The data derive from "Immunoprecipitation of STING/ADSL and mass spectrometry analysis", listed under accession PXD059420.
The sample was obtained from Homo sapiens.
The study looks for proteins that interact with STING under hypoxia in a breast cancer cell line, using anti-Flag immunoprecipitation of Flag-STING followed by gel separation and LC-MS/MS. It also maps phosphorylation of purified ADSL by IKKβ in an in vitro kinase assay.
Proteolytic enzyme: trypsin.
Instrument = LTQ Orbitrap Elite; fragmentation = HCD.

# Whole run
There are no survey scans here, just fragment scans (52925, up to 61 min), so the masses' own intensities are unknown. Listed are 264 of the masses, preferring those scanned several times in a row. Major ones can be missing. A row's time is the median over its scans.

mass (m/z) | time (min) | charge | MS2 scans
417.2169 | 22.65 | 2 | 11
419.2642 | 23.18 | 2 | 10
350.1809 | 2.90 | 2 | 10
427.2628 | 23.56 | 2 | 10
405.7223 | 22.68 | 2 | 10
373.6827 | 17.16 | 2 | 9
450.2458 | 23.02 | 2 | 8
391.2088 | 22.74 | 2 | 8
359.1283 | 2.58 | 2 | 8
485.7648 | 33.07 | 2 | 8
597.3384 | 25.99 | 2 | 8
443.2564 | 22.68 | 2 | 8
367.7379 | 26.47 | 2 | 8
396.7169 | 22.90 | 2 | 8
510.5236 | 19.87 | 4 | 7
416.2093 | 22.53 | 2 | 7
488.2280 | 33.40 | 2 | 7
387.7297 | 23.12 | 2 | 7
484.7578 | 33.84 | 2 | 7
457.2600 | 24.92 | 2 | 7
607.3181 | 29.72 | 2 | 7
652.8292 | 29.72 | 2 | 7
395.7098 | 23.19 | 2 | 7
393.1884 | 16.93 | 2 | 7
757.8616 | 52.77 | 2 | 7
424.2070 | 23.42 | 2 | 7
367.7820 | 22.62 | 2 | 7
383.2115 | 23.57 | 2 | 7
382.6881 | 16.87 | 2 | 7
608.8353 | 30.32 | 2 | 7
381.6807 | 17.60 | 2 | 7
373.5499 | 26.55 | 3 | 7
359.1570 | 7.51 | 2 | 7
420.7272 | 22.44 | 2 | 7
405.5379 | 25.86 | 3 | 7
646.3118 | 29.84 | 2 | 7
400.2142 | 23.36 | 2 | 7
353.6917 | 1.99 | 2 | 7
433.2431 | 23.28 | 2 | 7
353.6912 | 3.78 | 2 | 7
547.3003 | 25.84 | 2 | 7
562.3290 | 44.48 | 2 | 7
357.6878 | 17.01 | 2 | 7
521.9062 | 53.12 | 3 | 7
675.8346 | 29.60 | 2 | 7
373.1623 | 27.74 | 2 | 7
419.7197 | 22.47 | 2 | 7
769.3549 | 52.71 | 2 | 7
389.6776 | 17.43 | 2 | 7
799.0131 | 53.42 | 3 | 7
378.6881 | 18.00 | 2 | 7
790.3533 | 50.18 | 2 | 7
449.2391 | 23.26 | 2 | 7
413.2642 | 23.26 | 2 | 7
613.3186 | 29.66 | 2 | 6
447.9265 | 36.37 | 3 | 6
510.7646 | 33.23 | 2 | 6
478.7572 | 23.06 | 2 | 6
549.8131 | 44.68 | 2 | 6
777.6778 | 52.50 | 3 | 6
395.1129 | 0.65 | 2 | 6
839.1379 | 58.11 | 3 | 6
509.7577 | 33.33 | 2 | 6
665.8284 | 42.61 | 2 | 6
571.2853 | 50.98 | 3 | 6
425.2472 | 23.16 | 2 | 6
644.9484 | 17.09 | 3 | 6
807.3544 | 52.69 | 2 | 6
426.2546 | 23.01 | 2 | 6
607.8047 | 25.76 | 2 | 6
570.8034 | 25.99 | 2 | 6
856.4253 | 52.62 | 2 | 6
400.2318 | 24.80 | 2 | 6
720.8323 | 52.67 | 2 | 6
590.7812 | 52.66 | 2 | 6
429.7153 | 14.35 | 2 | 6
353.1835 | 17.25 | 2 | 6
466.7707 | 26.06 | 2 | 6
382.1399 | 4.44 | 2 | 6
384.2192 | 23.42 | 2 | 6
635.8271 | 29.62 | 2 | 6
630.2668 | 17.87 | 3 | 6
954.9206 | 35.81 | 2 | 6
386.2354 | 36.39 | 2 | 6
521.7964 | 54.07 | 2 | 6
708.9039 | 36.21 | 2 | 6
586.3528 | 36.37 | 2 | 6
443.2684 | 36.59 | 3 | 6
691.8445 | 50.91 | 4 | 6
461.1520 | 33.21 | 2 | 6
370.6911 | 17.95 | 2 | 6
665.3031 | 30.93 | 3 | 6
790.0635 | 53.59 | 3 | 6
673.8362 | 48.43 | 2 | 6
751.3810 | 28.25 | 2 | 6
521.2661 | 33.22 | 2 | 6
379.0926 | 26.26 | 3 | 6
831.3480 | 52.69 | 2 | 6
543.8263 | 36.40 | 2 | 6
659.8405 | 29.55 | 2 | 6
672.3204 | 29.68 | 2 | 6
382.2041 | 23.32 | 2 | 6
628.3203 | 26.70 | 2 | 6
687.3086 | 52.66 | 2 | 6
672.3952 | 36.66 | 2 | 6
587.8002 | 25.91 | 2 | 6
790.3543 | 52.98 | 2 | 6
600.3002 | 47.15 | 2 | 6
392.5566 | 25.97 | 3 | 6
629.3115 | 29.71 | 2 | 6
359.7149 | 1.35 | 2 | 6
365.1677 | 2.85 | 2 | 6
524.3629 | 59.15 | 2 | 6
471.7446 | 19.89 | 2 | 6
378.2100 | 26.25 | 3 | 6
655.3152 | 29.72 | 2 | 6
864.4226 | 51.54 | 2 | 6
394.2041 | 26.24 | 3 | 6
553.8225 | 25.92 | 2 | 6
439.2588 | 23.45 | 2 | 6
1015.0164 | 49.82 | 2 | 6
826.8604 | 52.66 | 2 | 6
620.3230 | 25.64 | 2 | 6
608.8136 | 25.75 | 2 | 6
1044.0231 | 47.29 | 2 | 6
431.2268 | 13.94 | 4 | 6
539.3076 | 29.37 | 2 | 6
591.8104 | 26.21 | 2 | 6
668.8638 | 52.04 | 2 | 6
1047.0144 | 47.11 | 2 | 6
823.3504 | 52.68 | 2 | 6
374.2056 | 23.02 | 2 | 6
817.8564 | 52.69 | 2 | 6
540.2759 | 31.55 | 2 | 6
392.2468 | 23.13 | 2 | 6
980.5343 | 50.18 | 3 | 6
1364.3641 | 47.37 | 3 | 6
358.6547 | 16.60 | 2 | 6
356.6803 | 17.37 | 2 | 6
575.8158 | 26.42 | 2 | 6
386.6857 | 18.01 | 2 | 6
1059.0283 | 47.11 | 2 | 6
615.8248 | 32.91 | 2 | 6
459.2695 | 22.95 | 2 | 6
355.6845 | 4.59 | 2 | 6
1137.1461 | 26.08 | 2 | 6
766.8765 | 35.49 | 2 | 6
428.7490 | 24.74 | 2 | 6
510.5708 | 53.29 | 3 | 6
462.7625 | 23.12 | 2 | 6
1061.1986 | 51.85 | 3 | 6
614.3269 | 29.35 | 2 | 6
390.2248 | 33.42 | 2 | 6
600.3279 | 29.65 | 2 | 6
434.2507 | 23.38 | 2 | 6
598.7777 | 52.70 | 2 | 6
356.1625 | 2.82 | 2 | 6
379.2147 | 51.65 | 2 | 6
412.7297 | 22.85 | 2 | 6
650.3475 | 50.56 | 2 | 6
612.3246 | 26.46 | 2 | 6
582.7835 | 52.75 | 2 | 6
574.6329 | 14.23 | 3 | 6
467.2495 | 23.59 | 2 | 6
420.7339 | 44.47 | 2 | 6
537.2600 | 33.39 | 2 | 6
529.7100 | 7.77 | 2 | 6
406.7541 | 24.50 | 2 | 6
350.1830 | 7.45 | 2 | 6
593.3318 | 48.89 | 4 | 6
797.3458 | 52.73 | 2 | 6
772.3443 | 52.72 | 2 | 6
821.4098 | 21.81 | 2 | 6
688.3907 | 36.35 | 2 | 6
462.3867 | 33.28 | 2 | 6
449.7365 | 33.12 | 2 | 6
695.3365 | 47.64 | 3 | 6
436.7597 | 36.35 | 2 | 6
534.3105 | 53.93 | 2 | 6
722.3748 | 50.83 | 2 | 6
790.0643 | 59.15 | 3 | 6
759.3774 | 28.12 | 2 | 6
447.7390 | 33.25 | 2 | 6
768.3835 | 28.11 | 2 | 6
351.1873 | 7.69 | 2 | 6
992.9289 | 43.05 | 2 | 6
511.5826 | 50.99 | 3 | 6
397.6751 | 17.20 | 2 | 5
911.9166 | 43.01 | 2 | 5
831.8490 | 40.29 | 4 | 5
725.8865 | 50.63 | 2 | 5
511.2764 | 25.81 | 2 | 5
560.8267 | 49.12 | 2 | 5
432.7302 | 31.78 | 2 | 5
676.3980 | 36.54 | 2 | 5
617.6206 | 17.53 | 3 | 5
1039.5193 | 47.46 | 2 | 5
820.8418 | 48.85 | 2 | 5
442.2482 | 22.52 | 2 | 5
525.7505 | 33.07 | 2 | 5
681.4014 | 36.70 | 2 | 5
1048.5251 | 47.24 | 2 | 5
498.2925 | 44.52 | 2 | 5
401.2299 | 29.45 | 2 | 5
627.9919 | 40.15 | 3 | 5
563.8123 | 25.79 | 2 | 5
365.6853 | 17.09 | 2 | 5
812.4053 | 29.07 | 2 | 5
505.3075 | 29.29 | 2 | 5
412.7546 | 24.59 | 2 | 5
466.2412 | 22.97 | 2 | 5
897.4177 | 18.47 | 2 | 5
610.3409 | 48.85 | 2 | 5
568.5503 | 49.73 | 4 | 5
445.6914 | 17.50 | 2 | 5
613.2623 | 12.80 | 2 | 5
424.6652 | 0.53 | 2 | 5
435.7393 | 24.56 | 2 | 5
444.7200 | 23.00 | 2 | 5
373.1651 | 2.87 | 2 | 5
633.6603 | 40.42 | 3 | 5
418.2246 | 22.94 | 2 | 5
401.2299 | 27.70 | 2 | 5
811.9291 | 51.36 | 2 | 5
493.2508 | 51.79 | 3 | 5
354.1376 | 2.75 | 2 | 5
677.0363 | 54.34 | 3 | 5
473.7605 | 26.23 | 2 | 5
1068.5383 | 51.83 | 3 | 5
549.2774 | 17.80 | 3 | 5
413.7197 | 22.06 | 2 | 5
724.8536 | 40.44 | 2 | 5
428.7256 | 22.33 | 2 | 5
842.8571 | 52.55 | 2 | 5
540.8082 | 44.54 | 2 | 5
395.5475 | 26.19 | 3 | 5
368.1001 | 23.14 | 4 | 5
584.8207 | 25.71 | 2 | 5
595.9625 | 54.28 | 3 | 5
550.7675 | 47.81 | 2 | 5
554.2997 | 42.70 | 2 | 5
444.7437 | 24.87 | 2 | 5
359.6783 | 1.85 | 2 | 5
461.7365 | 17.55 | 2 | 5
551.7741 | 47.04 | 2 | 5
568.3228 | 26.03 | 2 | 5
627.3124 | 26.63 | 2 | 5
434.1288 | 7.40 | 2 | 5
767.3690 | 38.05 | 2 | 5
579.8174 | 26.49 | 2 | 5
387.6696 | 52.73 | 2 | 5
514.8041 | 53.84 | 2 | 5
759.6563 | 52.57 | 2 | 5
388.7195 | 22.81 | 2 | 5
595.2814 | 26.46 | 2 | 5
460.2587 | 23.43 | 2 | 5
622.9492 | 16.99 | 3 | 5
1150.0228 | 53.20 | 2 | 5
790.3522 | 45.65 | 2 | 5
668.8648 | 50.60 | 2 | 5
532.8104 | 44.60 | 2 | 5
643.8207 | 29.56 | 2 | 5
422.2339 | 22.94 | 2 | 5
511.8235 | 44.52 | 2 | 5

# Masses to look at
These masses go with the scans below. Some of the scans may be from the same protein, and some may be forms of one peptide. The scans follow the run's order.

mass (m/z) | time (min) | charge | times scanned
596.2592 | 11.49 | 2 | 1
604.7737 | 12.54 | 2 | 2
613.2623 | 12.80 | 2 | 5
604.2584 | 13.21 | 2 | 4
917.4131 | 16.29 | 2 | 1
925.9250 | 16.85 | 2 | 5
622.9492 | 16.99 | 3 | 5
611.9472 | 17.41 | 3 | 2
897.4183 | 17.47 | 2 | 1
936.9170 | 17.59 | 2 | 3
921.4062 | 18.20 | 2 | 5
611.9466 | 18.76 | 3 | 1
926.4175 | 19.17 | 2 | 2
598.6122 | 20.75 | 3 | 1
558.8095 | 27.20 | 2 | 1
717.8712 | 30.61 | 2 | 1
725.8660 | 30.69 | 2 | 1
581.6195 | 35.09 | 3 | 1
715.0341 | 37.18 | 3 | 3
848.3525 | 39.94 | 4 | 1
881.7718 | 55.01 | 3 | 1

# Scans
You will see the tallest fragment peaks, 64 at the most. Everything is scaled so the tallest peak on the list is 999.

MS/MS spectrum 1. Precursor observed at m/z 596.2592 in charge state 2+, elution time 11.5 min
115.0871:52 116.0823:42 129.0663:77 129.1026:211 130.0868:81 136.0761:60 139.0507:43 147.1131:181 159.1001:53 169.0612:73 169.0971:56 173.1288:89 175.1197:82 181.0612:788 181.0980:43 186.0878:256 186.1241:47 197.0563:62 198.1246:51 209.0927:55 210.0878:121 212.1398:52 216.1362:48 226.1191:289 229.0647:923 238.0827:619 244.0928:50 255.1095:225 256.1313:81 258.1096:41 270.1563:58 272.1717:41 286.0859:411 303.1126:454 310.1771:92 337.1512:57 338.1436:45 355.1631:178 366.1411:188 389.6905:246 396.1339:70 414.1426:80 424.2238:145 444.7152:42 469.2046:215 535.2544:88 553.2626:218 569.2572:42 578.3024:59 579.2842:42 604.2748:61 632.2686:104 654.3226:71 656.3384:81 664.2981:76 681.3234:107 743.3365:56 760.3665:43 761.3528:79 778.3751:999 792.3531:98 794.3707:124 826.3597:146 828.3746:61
Shortlist:
1. MN[Ammonia-loss]GQPQENYK (confidence 0.70)
Peak identities: 778.3751 y6 | 229.0647 b2 | 286.0859 b3 | 226.1191 internal-QP | 186.0878 internal-GQ | 389.6905 y6++ | 553.2626 y4 | 469.2046 internal-PQEN | 129.1026 y1-H2O | 147.1131 y1 | 355.1631 internal-PQE | 424.2238 y3 | 681.3234 y5 | 632.2686 internal-PQENY | 310.1771 y2 | 535.2544 y4-H2O | 130.0868 y1-NH3 | 414.1426 b4 | 761.3528 y6-NH3 | 664.2981 y5-NH3 | 396.1339 b4-H2O | 136.0761 Imm-Y | 337.1512 internal-PQE-H2O | 198.1246 internal-QP-CO | 244.0928 internal-EN | 760.3665 y6-H2O | 444.7152 y7-H2O++ | 258.1096 internal-QE

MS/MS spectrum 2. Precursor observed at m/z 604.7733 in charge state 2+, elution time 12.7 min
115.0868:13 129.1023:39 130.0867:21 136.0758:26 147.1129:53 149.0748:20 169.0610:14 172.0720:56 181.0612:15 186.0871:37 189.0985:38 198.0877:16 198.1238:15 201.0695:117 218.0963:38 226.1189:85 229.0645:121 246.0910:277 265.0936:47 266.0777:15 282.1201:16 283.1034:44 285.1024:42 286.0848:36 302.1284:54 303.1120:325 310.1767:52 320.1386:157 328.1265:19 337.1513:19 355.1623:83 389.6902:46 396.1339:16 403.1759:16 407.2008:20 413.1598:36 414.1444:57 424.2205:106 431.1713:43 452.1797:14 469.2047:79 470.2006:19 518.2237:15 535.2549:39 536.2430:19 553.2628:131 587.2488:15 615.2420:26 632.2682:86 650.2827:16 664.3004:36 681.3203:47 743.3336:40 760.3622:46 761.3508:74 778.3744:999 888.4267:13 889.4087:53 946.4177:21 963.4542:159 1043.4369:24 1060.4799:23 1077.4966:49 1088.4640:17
Shortlist:
1. MNGQPQENYK (confidence 0.99)
Peak identities: 778.3744 y6 | 303.1120 b3 | 246.0910 b2 | 963.4542 y8 | 553.2628 y4 | 229.0645 b2-NH3 | 424.2205 y3 | 632.2682 internal-PQENY | 226.1189 internal-QP | 355.1623 internal-PQE | 469.2047 internal-PQEN | 761.3508 y6-NH3 | 414.1444 b4-NH3 | 172.0720 internal-NG | 147.1129 y1 | 889.4087 y7-NH3 | 310.1767 y2 | 1077.4966 y9 | 681.3203 y5 | 760.3622 y6-H2O | 389.6902 y6++ | 431.1713 b4 | 285.1024 b3-H2O | 129.1023 y1-H2O | 535.2549 y4-H2O | 218.0963 a2 | 186.0871 internal-GQ | 413.1598 b4-H2O | 664.3004 y5-NH3 | 286.0848 b3-NH3 | 136.0758 Imm-Y | 1060.4799 y9-NH3 | 130.0867 y1-NH3 | 337.1513 internal-PQE-H2O | 403.1759 a4 | 198.1238 internal-QP-CO | 888.4267 y7-H2O

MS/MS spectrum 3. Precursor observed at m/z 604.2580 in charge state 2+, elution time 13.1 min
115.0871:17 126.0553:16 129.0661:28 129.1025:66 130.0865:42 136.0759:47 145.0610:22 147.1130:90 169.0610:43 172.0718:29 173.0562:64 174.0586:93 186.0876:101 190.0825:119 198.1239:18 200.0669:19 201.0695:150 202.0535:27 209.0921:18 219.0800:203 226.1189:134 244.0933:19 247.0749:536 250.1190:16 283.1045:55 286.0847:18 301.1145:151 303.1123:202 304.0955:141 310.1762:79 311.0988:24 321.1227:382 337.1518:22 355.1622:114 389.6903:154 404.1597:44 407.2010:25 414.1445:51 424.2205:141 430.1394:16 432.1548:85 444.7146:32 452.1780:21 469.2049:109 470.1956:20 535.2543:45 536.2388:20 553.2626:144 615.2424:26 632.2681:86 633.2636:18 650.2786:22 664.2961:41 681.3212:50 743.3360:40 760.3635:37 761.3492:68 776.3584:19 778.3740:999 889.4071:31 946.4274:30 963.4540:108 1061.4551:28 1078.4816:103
Against scan 2, this peptide measures about 1.03 Da lighter. Recurring here: scan 2's y1, y2, y3, y4, y5, y6, y6++ and y8. Moved by the same mass: that scan's b4 to 430.1394.
Shortlist:
1. M[Oxidation]N[Ammonia-loss]GQPQENYK (confidence 0.75)
Peak identities: 778.3740 y6 | 389.6903 y6++ | 553.2626 y4 | 424.2205 y3 | 355.1622 internal-PQE | 469.2049 internal-PQEN | 963.4540 y8 | 147.1130 y1 | 632.2681 internal-PQENY | 310.1762 y2 | 761.3492 y6-NH3 | 129.1025 y1-H2O | 283.1045 internal-N[Ammonia-loss]GQ | 681.3212 y5 | 136.0759 Imm-Y | 535.2543 y4-H2O | 130.0865 y1-NH3 | 664.2961 y5-NH3 | 760.3635 y6-H2O | 444.7146 y7-H2O++ | 889.4071 y7-NH3 | 946.4274 y8-NH3 | 337.1518 internal-PQE-H2O | 536.2388 y4-NH3 | 430.1394 b4

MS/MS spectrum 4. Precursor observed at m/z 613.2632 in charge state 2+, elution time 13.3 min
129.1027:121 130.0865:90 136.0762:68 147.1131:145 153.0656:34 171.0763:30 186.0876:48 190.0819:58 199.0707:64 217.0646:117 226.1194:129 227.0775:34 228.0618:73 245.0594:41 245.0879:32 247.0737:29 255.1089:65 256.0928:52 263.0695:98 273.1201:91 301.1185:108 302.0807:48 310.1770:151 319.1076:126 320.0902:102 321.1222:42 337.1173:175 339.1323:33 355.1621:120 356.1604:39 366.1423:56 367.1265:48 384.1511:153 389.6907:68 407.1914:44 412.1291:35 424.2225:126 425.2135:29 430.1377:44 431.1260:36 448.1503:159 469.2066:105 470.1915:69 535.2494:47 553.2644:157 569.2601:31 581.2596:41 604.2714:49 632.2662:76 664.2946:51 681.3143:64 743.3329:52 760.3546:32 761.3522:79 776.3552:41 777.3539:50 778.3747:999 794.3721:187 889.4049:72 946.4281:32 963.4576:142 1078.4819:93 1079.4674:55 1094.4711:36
Against scan 2, this peptide measures about 16.98 Da heavier. Recurring here: scan 2's y1, y2, y3, y4, y5, y6, y6++ and y8. Moved by the same mass: scan 2's b2 to 263.0695, b3 to 320.0902, b4 to 448.1503.
Shortlist:
1. M[Oxidation]N[Deamidated]GQPQENYK (confidence 0.99)
Peak identities: 778.3747 y6 | 448.1503 b4 | 553.2644 y4 | 384.1511 b4-CH4SO | 310.1770 y2 | 147.1131 y1 | 963.4576 y8 | 226.1194 internal-QP | 424.2225 y3 | 129.1027 y1-H2O | 355.1621 internal-PQE | 469.2066 internal-PQEN | 320.0902 b3 | 263.0695 b2 | 1078.4819 y9 | 130.0865 y1-NH3 | 761.3522 y6-NH3 | 632.2662 internal-PQENY | 889.4049 y7-NH3 | 136.0762 Imm-Y | 389.6907 y6++ | 199.0707 b2-CH4SO | 681.3143 y5 | 256.0928 b3-CH4SO | 664.2946 y5-NH3 | 186.0876 internal-GQ | 302.0807 b3-H2O | 535.2494 y4-H2O | 407.1914 y3-NH3 | 430.1377 b4-H2O | 245.0594 b2-H2O | 581.2596 precursor-CH4SO++ | 431.1260 b4-NH3 | 760.3546 y6-H2O | 946.4281 y8-NH3

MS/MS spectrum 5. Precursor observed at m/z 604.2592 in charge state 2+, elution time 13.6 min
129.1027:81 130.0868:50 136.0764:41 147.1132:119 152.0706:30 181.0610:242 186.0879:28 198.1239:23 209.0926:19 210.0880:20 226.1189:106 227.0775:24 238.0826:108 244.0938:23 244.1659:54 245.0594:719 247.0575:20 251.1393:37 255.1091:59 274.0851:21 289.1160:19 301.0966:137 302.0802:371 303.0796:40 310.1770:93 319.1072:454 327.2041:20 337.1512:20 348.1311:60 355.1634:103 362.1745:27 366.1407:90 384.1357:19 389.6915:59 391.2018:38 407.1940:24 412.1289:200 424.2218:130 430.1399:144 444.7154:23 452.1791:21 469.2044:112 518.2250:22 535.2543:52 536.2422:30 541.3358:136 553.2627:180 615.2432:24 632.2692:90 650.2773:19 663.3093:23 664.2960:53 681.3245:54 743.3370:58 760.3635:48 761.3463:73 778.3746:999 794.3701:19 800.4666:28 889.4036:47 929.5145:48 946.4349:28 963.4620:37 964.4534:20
Against scan 2, this peptide measures about 1.03 Da lighter. Recurring here: that scan's y1, y2, y3, y4, y5, y6, y6++ and y8. Shifted by that mass: scan 2's b2 to 245.0594, b3 to 302.0802, b4 to 430.1399.
Shortlist:
1. M[Oxidation]N[Ammonia-loss]GQPQENYK (confidence 0.70)
2. M[Oxidation]NGQ[Ammonia-loss]PQENYK (confidence 0.05)
Peak identities (best match): 778.3746 y6 | 245.0594 b2 | 302.0802 b3 | 181.0610 b2-CH4SO | 412.1289 b4-H2O | 553.2627 y4 | 430.1399 b4 | 424.2218 y3 | 147.1132 y1 | 469.2044 internal-PQEN | 238.0826 b3-CH4SO | 226.1189 internal-QP | 355.1634 internal-PQE | 310.1770 y2 | 366.1407 b4-CH4SO | 632.2692 internal-PQENY | 129.1027 y1-H2O | 761.3463 y6-NH3 | 389.6915 y6++ | 681.3245 y5 | 664.2960 y5-NH3 | 535.2543 y4-H2O | 130.0868 y1-NH3 | 760.3635 y6-H2O | 889.4036 y7-NH3 | 136.0764 Imm-Y | 963.4620 y8 | 536.2422 y4-NH3 | 186.0879 internal-GQ | 946.4349 y8-NH3 | 407.1940 y3-NH3 | 663.3093 y5-H2O | 198.1239 internal-QP-CO | 244.0938 internal-EN | 444.7154 y7-H2O++ | 274.0851 a3 | 337.1512 internal-PQE-H2O

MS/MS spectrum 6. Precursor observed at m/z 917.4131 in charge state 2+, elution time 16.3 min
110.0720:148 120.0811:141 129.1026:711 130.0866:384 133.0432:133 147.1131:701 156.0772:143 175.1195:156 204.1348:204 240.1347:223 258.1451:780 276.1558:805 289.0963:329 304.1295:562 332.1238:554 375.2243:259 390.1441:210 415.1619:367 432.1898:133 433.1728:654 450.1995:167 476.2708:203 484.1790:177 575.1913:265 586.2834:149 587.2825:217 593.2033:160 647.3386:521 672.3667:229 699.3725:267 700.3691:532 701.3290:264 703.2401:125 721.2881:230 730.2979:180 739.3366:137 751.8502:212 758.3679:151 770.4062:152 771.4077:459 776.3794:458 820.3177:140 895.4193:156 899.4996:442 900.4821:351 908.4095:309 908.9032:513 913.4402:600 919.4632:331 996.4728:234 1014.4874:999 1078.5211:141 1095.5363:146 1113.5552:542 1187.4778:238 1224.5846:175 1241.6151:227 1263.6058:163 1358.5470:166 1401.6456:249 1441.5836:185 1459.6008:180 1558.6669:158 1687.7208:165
Shortlist: unidentified

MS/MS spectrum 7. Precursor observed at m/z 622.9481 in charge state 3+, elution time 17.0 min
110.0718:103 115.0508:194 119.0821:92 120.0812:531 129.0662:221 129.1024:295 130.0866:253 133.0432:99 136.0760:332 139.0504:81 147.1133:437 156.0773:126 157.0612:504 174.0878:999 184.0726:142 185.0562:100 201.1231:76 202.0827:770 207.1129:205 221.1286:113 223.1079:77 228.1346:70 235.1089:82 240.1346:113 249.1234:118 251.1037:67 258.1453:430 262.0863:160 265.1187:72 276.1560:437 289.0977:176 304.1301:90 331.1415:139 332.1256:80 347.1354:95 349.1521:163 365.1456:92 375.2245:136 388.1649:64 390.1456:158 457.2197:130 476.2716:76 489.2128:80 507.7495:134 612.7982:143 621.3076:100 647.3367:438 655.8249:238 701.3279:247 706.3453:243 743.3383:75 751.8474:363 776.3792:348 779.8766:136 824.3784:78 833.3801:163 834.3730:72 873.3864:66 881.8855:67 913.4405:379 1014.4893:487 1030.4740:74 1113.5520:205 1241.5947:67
Shortlist: no confident match

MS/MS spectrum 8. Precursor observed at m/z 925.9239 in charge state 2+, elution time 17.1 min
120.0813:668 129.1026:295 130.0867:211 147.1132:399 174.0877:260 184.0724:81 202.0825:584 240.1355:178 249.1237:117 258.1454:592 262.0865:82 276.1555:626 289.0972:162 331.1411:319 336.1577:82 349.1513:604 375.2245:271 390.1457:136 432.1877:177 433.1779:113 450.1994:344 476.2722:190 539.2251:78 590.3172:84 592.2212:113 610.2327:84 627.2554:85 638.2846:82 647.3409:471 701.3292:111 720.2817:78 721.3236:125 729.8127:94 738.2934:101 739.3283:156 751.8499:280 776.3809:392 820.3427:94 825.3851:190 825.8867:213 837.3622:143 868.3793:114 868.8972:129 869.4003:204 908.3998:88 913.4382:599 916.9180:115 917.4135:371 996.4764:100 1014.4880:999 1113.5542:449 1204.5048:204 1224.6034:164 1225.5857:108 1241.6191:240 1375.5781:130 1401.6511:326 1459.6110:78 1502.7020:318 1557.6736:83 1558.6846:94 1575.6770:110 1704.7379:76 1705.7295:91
Shortlist:
1. NSFTC[Carbamidomethyl]QVTHEGNTVEK (confidence 0.99)
Peak identities: 1014.4880 y9 | 120.0813 Imm-F | 276.1555 y2 | 349.1513 b3 | 913.4382 y8 | 258.1454 y2-H2O | 202.0825 b2 | 647.3409 y6 | 1113.5542 y10 | 147.1132 y1 | 776.3809 y7 | 917.4135 precursor-NH3++ | 450.1994 b4 | 1401.6511 y12 | 331.1411 b3-H2O | 1502.7020 y13 | 129.1026 y1-H2O | 751.8499 y13++ | 375.2245 y3 | 174.0877 a2 | 1241.6191 y11 | 825.8867 y14++ iso1 | 130.0867 y1-NH3 | 869.4003 y15++ iso1 | 1204.5048 b10 | 476.2722 y4 | 825.3851 y14++ | 432.1877 b4-H2O | 1224.6034 y11-NH3 | 289.0972 internal-C[Carbamidomethyl]Q | 837.3622 b7 | 390.1457 internal-TC[Carbamidomethyl]Q | 1375.5781 b12 | 868.8972 y15++ | 249.1237 internal-FT | 916.9180 precursor-H2O++ | 433.1779 b4-NH3 | 592.2212 b5-H2O | 701.3292 y12++ | 1575.6770 b14 | 738.2934 b6 | 996.4764 y9-H2O | 1558.6846 b14-NH3 | 820.3427 b7-NH3 | 729.8127 b13-H2O++ | 1705.7295 b15 iso1 | 610.2327 b5 | 590.3172 y5 | 1557.6736 b14-H2O | 262.0865 internal-TC[Carbamidomethyl] | 336.1577 internal-SFT | 184.0724 b2-H2O | 1459.6110 b13-NH3 | 720.2817 b6-H2O | 1704.7379 b15

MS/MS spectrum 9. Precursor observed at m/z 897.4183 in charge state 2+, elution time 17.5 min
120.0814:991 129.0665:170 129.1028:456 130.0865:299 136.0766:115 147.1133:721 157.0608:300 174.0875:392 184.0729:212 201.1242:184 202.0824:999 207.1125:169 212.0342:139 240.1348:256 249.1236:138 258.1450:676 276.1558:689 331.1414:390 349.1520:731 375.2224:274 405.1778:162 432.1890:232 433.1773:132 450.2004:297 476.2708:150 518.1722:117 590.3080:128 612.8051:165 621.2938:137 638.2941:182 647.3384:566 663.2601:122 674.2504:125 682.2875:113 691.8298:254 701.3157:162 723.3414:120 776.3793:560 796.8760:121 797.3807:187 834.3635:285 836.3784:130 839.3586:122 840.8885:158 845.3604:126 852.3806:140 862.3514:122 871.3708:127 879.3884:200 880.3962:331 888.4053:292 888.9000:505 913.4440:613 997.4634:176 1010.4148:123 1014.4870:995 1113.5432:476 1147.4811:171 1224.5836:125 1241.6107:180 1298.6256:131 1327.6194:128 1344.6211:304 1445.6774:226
Against scan 8, the neutral mass is about 57.01 Da lighter. Shared peaks include that scan's y4, y5, y6, y7, y8, y9, y10 and y11. Shifted by that mass, divided by the ion's charge: scan 8's b10 to 1147.4811, y12 to 1344.6211, y13 to 1445.6774, y13++ to 723.3414, y14++ to 796.8760.
Shortlist:
1. NSFTCQVTHEGNTVEK (confidence 0.99)
Peak identities: 202.0824 b2 | 1014.4870 y9 | 120.0814 Imm-F | 349.1520 b3 | 147.1133 y1 | 276.1558 y2 | 258.1450 y2-H2O | 913.4440 y8 | 647.3384 y6 | 776.3793 y7 | 888.9000 precursor-NH3++ | 1113.5432 y10 | 129.1028 y1-H2O | 174.0875 a2 | 331.1414 b3-H2O | 1344.6211 y12 | 130.0865 y1-NH3 | 450.2004 b4 | 888.4053 precursor-H2O++ | 375.2224 y3 | 432.1890 b4-H2O | 1445.6774 y13 | 184.0729 b2-H2O | 797.3807 y14++ iso1 | 201.1242 internal-VT | 1241.6107 y11 | 997.4634 y9-NH3 | 1147.4811 b10 | 612.8051 y11-NH3++ | 476.2708 y4 | 249.1236 internal-FT | 433.1773 b4-NH3 | 1327.6194 y12-NH3 | 590.3080 y5 | 1224.5836 y11-NH3 | 663.2601 b6-H2O | 796.8760 y14++ | 723.3414 y13++

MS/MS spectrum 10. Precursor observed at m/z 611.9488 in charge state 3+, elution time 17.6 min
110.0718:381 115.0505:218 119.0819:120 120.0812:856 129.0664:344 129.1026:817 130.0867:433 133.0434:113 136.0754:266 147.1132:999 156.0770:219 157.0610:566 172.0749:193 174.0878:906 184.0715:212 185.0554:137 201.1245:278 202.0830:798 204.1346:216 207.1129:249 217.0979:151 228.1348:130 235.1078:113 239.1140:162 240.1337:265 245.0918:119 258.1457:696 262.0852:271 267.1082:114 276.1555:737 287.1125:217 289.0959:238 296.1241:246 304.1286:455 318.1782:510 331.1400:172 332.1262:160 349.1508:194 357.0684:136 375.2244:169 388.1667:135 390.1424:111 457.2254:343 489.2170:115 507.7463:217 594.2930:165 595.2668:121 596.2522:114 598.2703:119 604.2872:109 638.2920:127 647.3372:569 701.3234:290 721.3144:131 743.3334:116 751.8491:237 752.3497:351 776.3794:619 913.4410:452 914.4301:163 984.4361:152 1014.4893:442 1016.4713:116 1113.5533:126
Shortlist: no peptide assigned

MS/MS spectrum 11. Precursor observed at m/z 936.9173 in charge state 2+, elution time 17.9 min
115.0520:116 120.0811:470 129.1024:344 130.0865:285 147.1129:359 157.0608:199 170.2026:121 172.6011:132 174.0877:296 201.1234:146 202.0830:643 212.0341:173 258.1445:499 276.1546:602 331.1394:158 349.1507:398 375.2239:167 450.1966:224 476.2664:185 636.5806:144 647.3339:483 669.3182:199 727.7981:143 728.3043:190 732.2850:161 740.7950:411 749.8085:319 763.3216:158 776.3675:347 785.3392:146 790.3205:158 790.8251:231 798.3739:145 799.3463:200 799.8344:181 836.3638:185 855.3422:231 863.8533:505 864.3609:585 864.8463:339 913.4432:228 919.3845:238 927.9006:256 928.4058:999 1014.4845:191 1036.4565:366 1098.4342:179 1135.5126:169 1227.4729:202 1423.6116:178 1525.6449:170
Against scan 8, this peptide measures about 21.99 Da heavier. Recurring here: that scan's b2, b3, b4, y1, y2, y3, y4 and y6. Moved by the same mass, divided by the ion's charge: scan 8's y7 to 798.3739, y9 to 1036.4565, y12 to 1423.6116, y14++ to 836.3638.
Shortlist:
1. NSFTC[Carbamidomethyl]QVTHEGNTVEK plus a sodium ion in place of a proton (+21.982 Da), site not determined (confidence 0.90)
Peak identities: 928.4058 precursor-NH3++ | 202.0830 b2 | 276.1546 y2 | 864.3609 b15++ iso1 | 863.8533 b15++ | 258.1445 y2-H2O | 647.3339 y6 | 120.0811 Imm-F | 740.7950 b13-H2O++ | 349.1507 b3 | 1036.4565 y9 | 147.1129 y1 | 129.1024 y1-H2O | 749.8085 b13++ | 174.0877 a2 | 130.0865 y1-NH3 | 927.9006 precursor-H2O++ | 855.3422 b15-NH3++ | 790.8251 b14-NH3++ | 450.1966 b4 | 799.3463 b14++ | 476.2664 y4 | 836.3638 y14++ | 1423.6116 y12 | 375.2239 y3 | 331.1394 b3-H2O | 790.3205 b14-H2O++ | 201.1234 internal-VT | 798.3739 y7

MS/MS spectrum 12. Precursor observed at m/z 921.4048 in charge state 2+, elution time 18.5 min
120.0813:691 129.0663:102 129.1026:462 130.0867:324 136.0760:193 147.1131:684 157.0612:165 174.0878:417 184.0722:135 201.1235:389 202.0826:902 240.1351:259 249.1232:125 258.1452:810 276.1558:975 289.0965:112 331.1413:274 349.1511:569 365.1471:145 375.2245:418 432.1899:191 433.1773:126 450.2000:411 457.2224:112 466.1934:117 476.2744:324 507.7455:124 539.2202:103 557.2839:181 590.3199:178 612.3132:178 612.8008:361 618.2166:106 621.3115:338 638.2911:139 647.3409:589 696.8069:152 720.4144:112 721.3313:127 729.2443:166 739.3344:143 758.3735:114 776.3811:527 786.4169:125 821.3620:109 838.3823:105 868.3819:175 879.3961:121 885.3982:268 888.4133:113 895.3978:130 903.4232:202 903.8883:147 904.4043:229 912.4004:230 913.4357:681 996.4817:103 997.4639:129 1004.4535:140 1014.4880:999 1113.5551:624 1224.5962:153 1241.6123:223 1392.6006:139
Compared with scan 8, this peptide measures about 9.04 Da lighter. Recurring here: that scan's y4, y5, y6, y7, y8, y9, y10 and y11. Shifted by that mass, divided by the ion's charge: scan 8's b6 to 729.2443, y12 to 1392.6006, y12++ to 696.8069.
Shortlist:
1. NSFTC[Trioxidation]QVTHEGNTVEK (confidence 0.90)
Peak identities: 1014.4880 y9 | 276.1558 y2 | 202.0826 b2 | 258.1452 y2-H2O | 120.0813 Imm-F | 147.1131 y1 | 913.4357 y8 | 1113.5551 y10 | 647.3409 y6 | 349.1511 b3 | 776.3811 y7 | 129.1026 y1-H2O | 375.2245 y3 | 174.0878 a2 | 450.2000 b4 | 201.1235 internal-VT | 612.8008 y11-NH3++ | 621.3115 y11++ | 476.2744 y4 | 130.0867 y1-NH3 | 331.1413 b3-H2O | 912.4004 precursor-H2O++ | 1241.6123 y11 | 432.1899 b4-H2O | 557.2839 y10++ | 590.3199 y5 | 729.2443 b6 | 1224.5962 y11-NH3 | 696.8069 y12++ | 1392.6006 y12 | 184.0722 b2-H2O | 997.4639 y9-NH3 | 433.1773 b4-NH3 | 249.1232 internal-FT | 507.7455 y9++ | 758.3735 y7-H2O | 457.2224 y8++ | 996.4817 y9-H2O

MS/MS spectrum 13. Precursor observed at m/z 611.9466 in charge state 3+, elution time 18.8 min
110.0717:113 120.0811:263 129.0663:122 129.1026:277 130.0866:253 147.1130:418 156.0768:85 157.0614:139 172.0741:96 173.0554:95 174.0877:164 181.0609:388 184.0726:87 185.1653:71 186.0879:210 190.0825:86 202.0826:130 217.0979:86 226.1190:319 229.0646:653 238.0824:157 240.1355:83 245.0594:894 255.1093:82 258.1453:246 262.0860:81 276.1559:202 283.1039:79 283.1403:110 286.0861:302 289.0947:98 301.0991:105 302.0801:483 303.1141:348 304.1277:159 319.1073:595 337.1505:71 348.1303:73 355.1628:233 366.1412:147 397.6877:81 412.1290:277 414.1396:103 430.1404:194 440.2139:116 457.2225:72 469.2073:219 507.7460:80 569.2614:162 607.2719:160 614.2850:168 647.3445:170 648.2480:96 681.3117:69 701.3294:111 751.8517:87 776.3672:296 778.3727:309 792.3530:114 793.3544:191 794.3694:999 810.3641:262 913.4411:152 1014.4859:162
Shortlist: unassigned

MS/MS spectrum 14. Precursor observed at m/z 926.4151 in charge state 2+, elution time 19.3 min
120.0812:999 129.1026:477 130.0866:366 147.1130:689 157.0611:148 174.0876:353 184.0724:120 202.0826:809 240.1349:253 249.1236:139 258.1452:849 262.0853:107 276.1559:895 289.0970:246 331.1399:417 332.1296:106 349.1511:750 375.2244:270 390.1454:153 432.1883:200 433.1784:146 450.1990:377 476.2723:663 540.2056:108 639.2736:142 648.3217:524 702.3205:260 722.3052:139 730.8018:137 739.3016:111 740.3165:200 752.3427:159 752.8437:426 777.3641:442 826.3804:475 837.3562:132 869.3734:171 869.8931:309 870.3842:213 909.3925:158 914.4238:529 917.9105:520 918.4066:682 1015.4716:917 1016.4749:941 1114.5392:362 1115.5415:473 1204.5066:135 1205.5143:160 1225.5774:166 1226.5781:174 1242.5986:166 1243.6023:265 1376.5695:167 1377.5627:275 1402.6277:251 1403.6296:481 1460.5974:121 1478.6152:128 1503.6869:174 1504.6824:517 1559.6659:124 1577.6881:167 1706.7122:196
Compared with scan 8, the neutral mass is about 0.98 Da heavier. Shared peaks include that scan's b3, b4, b7, b10, y1, y2, y3 and y4. Moved by the same mass: scan 8's y6 to 648.3217, y7 to 777.3641, y8 to 914.4238, y9 to 1015.4716, y10 to 1114.5392.
Shortlist:
1. NSFTC[Carbamidomethyl]QVTHEGN[Deamidated]TVEK (confidence 0.98)
Peak identities: 120.0812 Imm-F | 1016.4749 y9 iso1 | 1015.4716 y9 | 276.1559 y2 | 258.1452 y2-H2O | 202.0826 b2 | 349.1511 b3 | 147.1130 y1 | 476.2723 y4 | 914.4238 y8 | 648.3217 y6 | 129.1026 y1-H2O | 1115.5415 y10 iso1 | 777.3641 y7 | 331.1399 b3-H2O | 450.1990 b4 | 130.0866 y1-NH3 | 1114.5392 y10 | 174.0876 a2 | 375.2244 y3 | 1402.6277 y12 | 289.0970 internal-C[Carbamidomethyl]Q | 432.1883 b4-H2O | 1503.6869 y13 | 1226.5781 y11-NH3 iso1 | 1225.5774 y11-NH3 | 1242.5986 y11 | 1205.5143 b10 iso1 | 752.3427 y13++ | 390.1454 internal-TC[Carbamidomethyl]Q | 249.1236 internal-FT | 1204.5066 b10 | 837.3562 b7 | 184.0724 b2-H2O | 739.3016 b13++ | 262.0853 internal-TC[Carbamidomethyl]

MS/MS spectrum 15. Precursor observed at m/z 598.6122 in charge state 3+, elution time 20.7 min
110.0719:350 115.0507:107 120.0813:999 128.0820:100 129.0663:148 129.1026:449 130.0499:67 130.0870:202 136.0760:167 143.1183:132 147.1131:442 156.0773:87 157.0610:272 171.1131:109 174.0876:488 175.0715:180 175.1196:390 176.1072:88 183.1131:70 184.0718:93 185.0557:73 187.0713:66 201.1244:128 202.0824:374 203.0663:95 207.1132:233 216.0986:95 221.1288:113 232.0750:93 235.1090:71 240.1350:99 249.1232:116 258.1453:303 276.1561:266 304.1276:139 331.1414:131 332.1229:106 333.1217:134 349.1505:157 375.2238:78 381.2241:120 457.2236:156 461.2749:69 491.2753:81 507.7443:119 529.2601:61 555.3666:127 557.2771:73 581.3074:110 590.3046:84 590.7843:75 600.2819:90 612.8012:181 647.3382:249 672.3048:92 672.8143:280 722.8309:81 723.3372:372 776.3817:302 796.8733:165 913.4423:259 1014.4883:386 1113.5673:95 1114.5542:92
Same neutral mass as scan 9, at another charge, but 3 min later. Shared peaks include that scan's y3, y6, y7, y8, y9, y10, y13++ and y14++.
Shortlist:
1. NSFTCQVTHEGNTVEK (confidence 0.99)
Peak identities: 120.0813 Imm-F | 174.0876 a2 | 129.1026 y1-H2O | 147.1131 y1 | 1014.4883 y9 | 202.0824 b2 | 723.3372 y13++ | 110.0719 Imm-H | 258.1453 y2-H2O | 776.3817 y7 | 672.8143 y12++ | 276.1561 y2 | 913.4423 y8 | 647.3382 y6 | 207.1132 internal-SF-CO | 130.0870 y1-NH3 | 612.8012 y11-NH3++ | 796.8733 y14++ | 349.1505 b3 | 457.2236 y8++ | 333.1217 internal-TCQ | 331.1414 b3-H2O | 201.1244 internal-VT | 507.7443 y9++ | 249.1232 internal-FT | 221.1288 internal-FT-CO | 332.1229 b3-NH3 | 216.0986 internal-NT | 1113.5673 y10 | 184.0718 b2-H2O | 232.0750 internal-CQ | 375.2238 y3 | 557.2771 y10++ | 185.0557 b2-NH3 | 235.1090 internal-SF | 183.1131 internal-VT-H2O | 187.0713 internal-EG

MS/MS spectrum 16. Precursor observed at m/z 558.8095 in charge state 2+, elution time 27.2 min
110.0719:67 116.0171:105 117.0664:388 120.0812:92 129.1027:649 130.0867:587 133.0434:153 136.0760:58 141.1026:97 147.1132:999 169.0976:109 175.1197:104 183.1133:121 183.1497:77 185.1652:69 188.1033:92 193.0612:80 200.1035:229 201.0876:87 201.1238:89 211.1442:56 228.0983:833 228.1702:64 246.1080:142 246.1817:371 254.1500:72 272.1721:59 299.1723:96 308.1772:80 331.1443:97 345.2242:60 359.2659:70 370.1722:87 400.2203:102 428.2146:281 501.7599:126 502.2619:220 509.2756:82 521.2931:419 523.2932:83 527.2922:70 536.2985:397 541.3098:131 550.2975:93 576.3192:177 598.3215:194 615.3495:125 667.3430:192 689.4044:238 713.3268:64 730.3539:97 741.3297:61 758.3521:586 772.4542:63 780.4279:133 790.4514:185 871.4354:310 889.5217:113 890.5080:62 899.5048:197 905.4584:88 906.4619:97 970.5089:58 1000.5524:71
Shortlist: no reliable match

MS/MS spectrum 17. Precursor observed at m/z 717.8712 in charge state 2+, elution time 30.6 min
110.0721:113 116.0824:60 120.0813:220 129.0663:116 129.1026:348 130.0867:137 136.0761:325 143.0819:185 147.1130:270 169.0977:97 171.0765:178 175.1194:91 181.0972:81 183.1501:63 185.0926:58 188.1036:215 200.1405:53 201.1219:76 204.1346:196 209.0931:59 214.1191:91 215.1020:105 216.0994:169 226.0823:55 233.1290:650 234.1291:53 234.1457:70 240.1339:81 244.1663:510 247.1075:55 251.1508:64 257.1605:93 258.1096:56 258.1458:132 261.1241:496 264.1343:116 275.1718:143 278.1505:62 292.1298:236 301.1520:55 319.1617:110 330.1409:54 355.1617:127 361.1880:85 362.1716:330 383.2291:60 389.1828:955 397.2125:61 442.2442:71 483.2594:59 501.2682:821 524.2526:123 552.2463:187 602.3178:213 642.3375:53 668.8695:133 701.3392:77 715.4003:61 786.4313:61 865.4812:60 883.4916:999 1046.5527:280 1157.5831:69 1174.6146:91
Shortlist:
1. PYQYPALTPEQK (confidence 0.99)
Peak identities: 883.4916 y8 | 389.1828 b3 | 501.2682 y4 | 233.1290 a2 | 261.1241 b2 | 129.1026 y1-H2O | 136.0761 Imm-Y | 1046.5527 y9 | 147.1130 y1 | 292.1298 internal-YQ | 602.3178 y5 | 552.2463 b4 | 275.1718 y2 | 130.0867 y1-NH3 | 258.1458 y2-NH3 | 355.1617 internal-PEQ | 524.2526 a4 | 264.1343 internal-YQ-CO | 169.0977 internal-PA | 257.1605 y2-H2O | 1174.6146 y10 | 361.1880 a3 | 442.2442 y8++ | 1157.5831 y10-NH3 | 715.4003 y6 | 786.4313 y7 | 865.4812 y8-H2O | 383.2291 internal-PALT | 483.2594 y4-H2O | 258.1096 internal-EQ

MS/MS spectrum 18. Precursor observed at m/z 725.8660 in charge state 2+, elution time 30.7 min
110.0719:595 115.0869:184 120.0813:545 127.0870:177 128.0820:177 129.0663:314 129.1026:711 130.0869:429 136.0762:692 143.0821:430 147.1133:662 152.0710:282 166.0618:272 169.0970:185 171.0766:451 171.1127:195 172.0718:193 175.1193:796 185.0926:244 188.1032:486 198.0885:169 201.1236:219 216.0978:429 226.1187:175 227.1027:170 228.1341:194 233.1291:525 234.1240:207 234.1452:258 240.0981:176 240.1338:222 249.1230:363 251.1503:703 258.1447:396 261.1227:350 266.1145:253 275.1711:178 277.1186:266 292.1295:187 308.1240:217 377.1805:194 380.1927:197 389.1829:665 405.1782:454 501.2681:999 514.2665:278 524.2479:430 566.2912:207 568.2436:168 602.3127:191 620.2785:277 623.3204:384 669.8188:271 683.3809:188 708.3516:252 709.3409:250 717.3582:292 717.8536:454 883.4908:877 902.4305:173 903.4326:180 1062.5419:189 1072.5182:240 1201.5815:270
Shortlist:
1. P[Oxidation]YQYPALTPEQK (confidence 0.45)
Peak identities: 501.2681 y4 | 883.4908 y8 | 129.1026 y1-H2O | 136.0762 Imm-Y | 389.1829 internal-QYP | 147.1133 y1 | 405.1782 b3 | 717.8536 precursor-NH3++ iso1 | 130.0869 y1-NH3 | 258.1447 y2-NH3 | 249.1230 a2 | 717.3582 precursor-NH3++ | 277.1186 b2 | 377.1805 a3 | 602.3127 y5 | 275.1711 y2 | 568.2436 b4

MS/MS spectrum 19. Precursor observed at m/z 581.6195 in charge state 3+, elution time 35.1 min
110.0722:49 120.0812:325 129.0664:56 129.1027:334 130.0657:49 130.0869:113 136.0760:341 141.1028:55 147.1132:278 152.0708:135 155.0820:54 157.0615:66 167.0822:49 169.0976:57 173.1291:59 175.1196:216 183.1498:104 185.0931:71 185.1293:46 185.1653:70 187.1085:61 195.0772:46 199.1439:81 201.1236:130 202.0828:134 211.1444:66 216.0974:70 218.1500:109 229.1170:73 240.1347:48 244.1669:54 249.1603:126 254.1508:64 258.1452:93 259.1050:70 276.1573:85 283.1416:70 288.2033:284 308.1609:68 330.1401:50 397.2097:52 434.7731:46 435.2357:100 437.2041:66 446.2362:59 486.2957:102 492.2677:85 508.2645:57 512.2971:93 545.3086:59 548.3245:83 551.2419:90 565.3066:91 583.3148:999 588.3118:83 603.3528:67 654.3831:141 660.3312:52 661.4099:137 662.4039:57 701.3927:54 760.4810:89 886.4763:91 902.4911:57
Shortlist:
1. YLAEKYEWDVAEAR (confidence 0.70)
Peak identities: 136.0760 Imm-Y | 175.1196 y1 | 249.1603 a2 | 588.3118 b5-NH3 | 545.3086 y5 | 446.2362 y4 | 660.3312 y6

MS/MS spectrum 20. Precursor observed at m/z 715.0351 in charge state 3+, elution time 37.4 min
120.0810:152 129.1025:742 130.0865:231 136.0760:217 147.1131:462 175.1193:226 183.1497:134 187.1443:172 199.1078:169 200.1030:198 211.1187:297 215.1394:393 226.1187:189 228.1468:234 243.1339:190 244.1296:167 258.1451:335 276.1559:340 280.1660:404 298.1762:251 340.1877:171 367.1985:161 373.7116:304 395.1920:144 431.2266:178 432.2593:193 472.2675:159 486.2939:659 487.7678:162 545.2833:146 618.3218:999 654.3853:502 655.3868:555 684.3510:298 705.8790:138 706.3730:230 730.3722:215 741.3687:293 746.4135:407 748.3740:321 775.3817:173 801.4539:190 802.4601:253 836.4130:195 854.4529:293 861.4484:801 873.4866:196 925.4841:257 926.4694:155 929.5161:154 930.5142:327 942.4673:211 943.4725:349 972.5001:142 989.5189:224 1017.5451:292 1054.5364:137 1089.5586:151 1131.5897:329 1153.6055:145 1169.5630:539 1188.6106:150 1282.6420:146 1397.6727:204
Shortlist:
1. ARPFPDGLAEDIDKGEVSAR (confidence 0.99)
Peak identities: 618.3218 y6 | 861.4484 y8 | 1169.5630 b11 | 746.4135 y7 | 276.1559 b5-H2O++ | 258.1451 internal-VSA | 373.7116 y7++ | 684.3510 b6 | 211.1187 b2-NH3 | 741.3687 b7 | 854.4529 b8 | 925.4841 b9 | 228.1468 b2 | 175.1193 y1 | 730.3722 y14++ | 1397.6727 b13 | 836.4130 y16++ | 432.2593 y4 | 431.2266 y8++ | 244.1296 internal-DK | 487.7678 y9++ | 472.2675 b4 | 120.0810 Imm-F | 1089.5586 y10 | 545.2833 y10++ | 1282.6420 b12 | 1054.5364 b10

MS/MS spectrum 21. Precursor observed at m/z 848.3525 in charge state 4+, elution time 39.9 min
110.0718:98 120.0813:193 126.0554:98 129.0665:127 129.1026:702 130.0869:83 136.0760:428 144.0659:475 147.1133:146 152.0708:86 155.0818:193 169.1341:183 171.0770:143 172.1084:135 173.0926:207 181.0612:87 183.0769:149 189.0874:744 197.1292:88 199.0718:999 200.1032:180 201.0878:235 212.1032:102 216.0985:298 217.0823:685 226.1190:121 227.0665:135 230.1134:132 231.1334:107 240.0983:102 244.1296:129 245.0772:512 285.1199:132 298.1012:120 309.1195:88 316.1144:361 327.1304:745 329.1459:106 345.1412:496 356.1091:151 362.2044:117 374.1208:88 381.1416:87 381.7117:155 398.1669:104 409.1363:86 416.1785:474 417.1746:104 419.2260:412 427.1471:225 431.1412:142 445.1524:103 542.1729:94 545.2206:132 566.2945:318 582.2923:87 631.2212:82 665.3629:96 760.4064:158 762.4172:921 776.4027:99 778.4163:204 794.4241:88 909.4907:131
Shortlist: no confident match

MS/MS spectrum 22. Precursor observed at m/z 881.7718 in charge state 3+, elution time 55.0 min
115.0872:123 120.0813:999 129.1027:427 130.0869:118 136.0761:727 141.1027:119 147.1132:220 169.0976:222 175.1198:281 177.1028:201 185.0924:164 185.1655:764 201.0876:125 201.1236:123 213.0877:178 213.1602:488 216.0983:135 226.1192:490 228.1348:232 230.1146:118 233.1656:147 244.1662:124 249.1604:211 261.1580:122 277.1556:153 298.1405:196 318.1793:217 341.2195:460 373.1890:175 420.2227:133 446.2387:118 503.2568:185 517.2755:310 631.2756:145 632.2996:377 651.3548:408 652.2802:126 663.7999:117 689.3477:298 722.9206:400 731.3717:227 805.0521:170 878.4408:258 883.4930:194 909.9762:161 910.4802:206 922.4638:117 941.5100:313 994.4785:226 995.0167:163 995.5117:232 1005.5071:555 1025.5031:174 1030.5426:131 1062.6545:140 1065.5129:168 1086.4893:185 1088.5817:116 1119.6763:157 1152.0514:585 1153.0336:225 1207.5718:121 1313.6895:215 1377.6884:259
Shortlist:
1. GHNGWVTQIATTPQFPDM[Oxidation]ILSASR (confidence 0.25)
Peak identities: 120.0813 Imm-F | 1005.5071 y9 | 941.5100 y9-CH4SO | 689.3477 y12++ | 175.1198 y1 | 1377.6884 y12 | 1313.6895 y12-CH4SO | 503.2568 y9++ | 420.2227 y4 | 1088.5817 y10-CH4SO

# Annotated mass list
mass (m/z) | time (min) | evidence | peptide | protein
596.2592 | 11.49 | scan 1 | MN[Ammonia-loss]GQPQENYK (uncertain) | -
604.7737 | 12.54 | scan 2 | MNGQPQENYK | -
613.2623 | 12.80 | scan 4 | M[Oxidation]N[Deamidated]GQPQENYK | -
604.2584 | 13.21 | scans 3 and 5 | M[Oxidation]N[Ammonia-loss]GQPQENYK (uncertain) | -
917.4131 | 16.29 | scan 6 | unassigned | -
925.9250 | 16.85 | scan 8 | NSFTC[Carbamidomethyl]QVTHEGNTVEK | -
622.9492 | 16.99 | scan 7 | unassigned | -
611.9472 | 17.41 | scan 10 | unassigned | -
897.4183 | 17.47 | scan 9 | NSFTCQVTHEGNTVEK | -
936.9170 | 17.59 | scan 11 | NSFTC[Carbamidomethyl]QVTHEGNTVEK with a sodium ion in place of a proton (+21.982 Da) (unlocalised) | -
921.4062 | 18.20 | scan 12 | NSFTC[Trioxidation]QVTHEGNTVEK | -
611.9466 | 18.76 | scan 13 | unassigned | -
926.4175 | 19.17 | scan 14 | NSFTC[Carbamidomethyl]QVTHEGN[Deamidated]TVEK | -
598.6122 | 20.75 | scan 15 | NSFTCQVTHEGNTVEK | -
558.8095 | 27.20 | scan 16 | unassigned | -
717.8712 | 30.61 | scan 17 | PYQYPALTPEQK | ALDOA
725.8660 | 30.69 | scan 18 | P[Oxidation]YQYPALTPEQK (only a guess) | ALDOA, if the peptide is right
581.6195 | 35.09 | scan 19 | YLAEKYEWDVAEAR (uncertain) | EEF2, if the peptide is right
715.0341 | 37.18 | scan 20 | ARPFPDGLAEDIDKGEVSAR | EEF2
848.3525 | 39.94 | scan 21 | unassigned | -
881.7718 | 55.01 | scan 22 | GHNGWVTQIATTPQFPDM[Oxidation]ILSASR (only a guess) | RACK1, if the peptide is right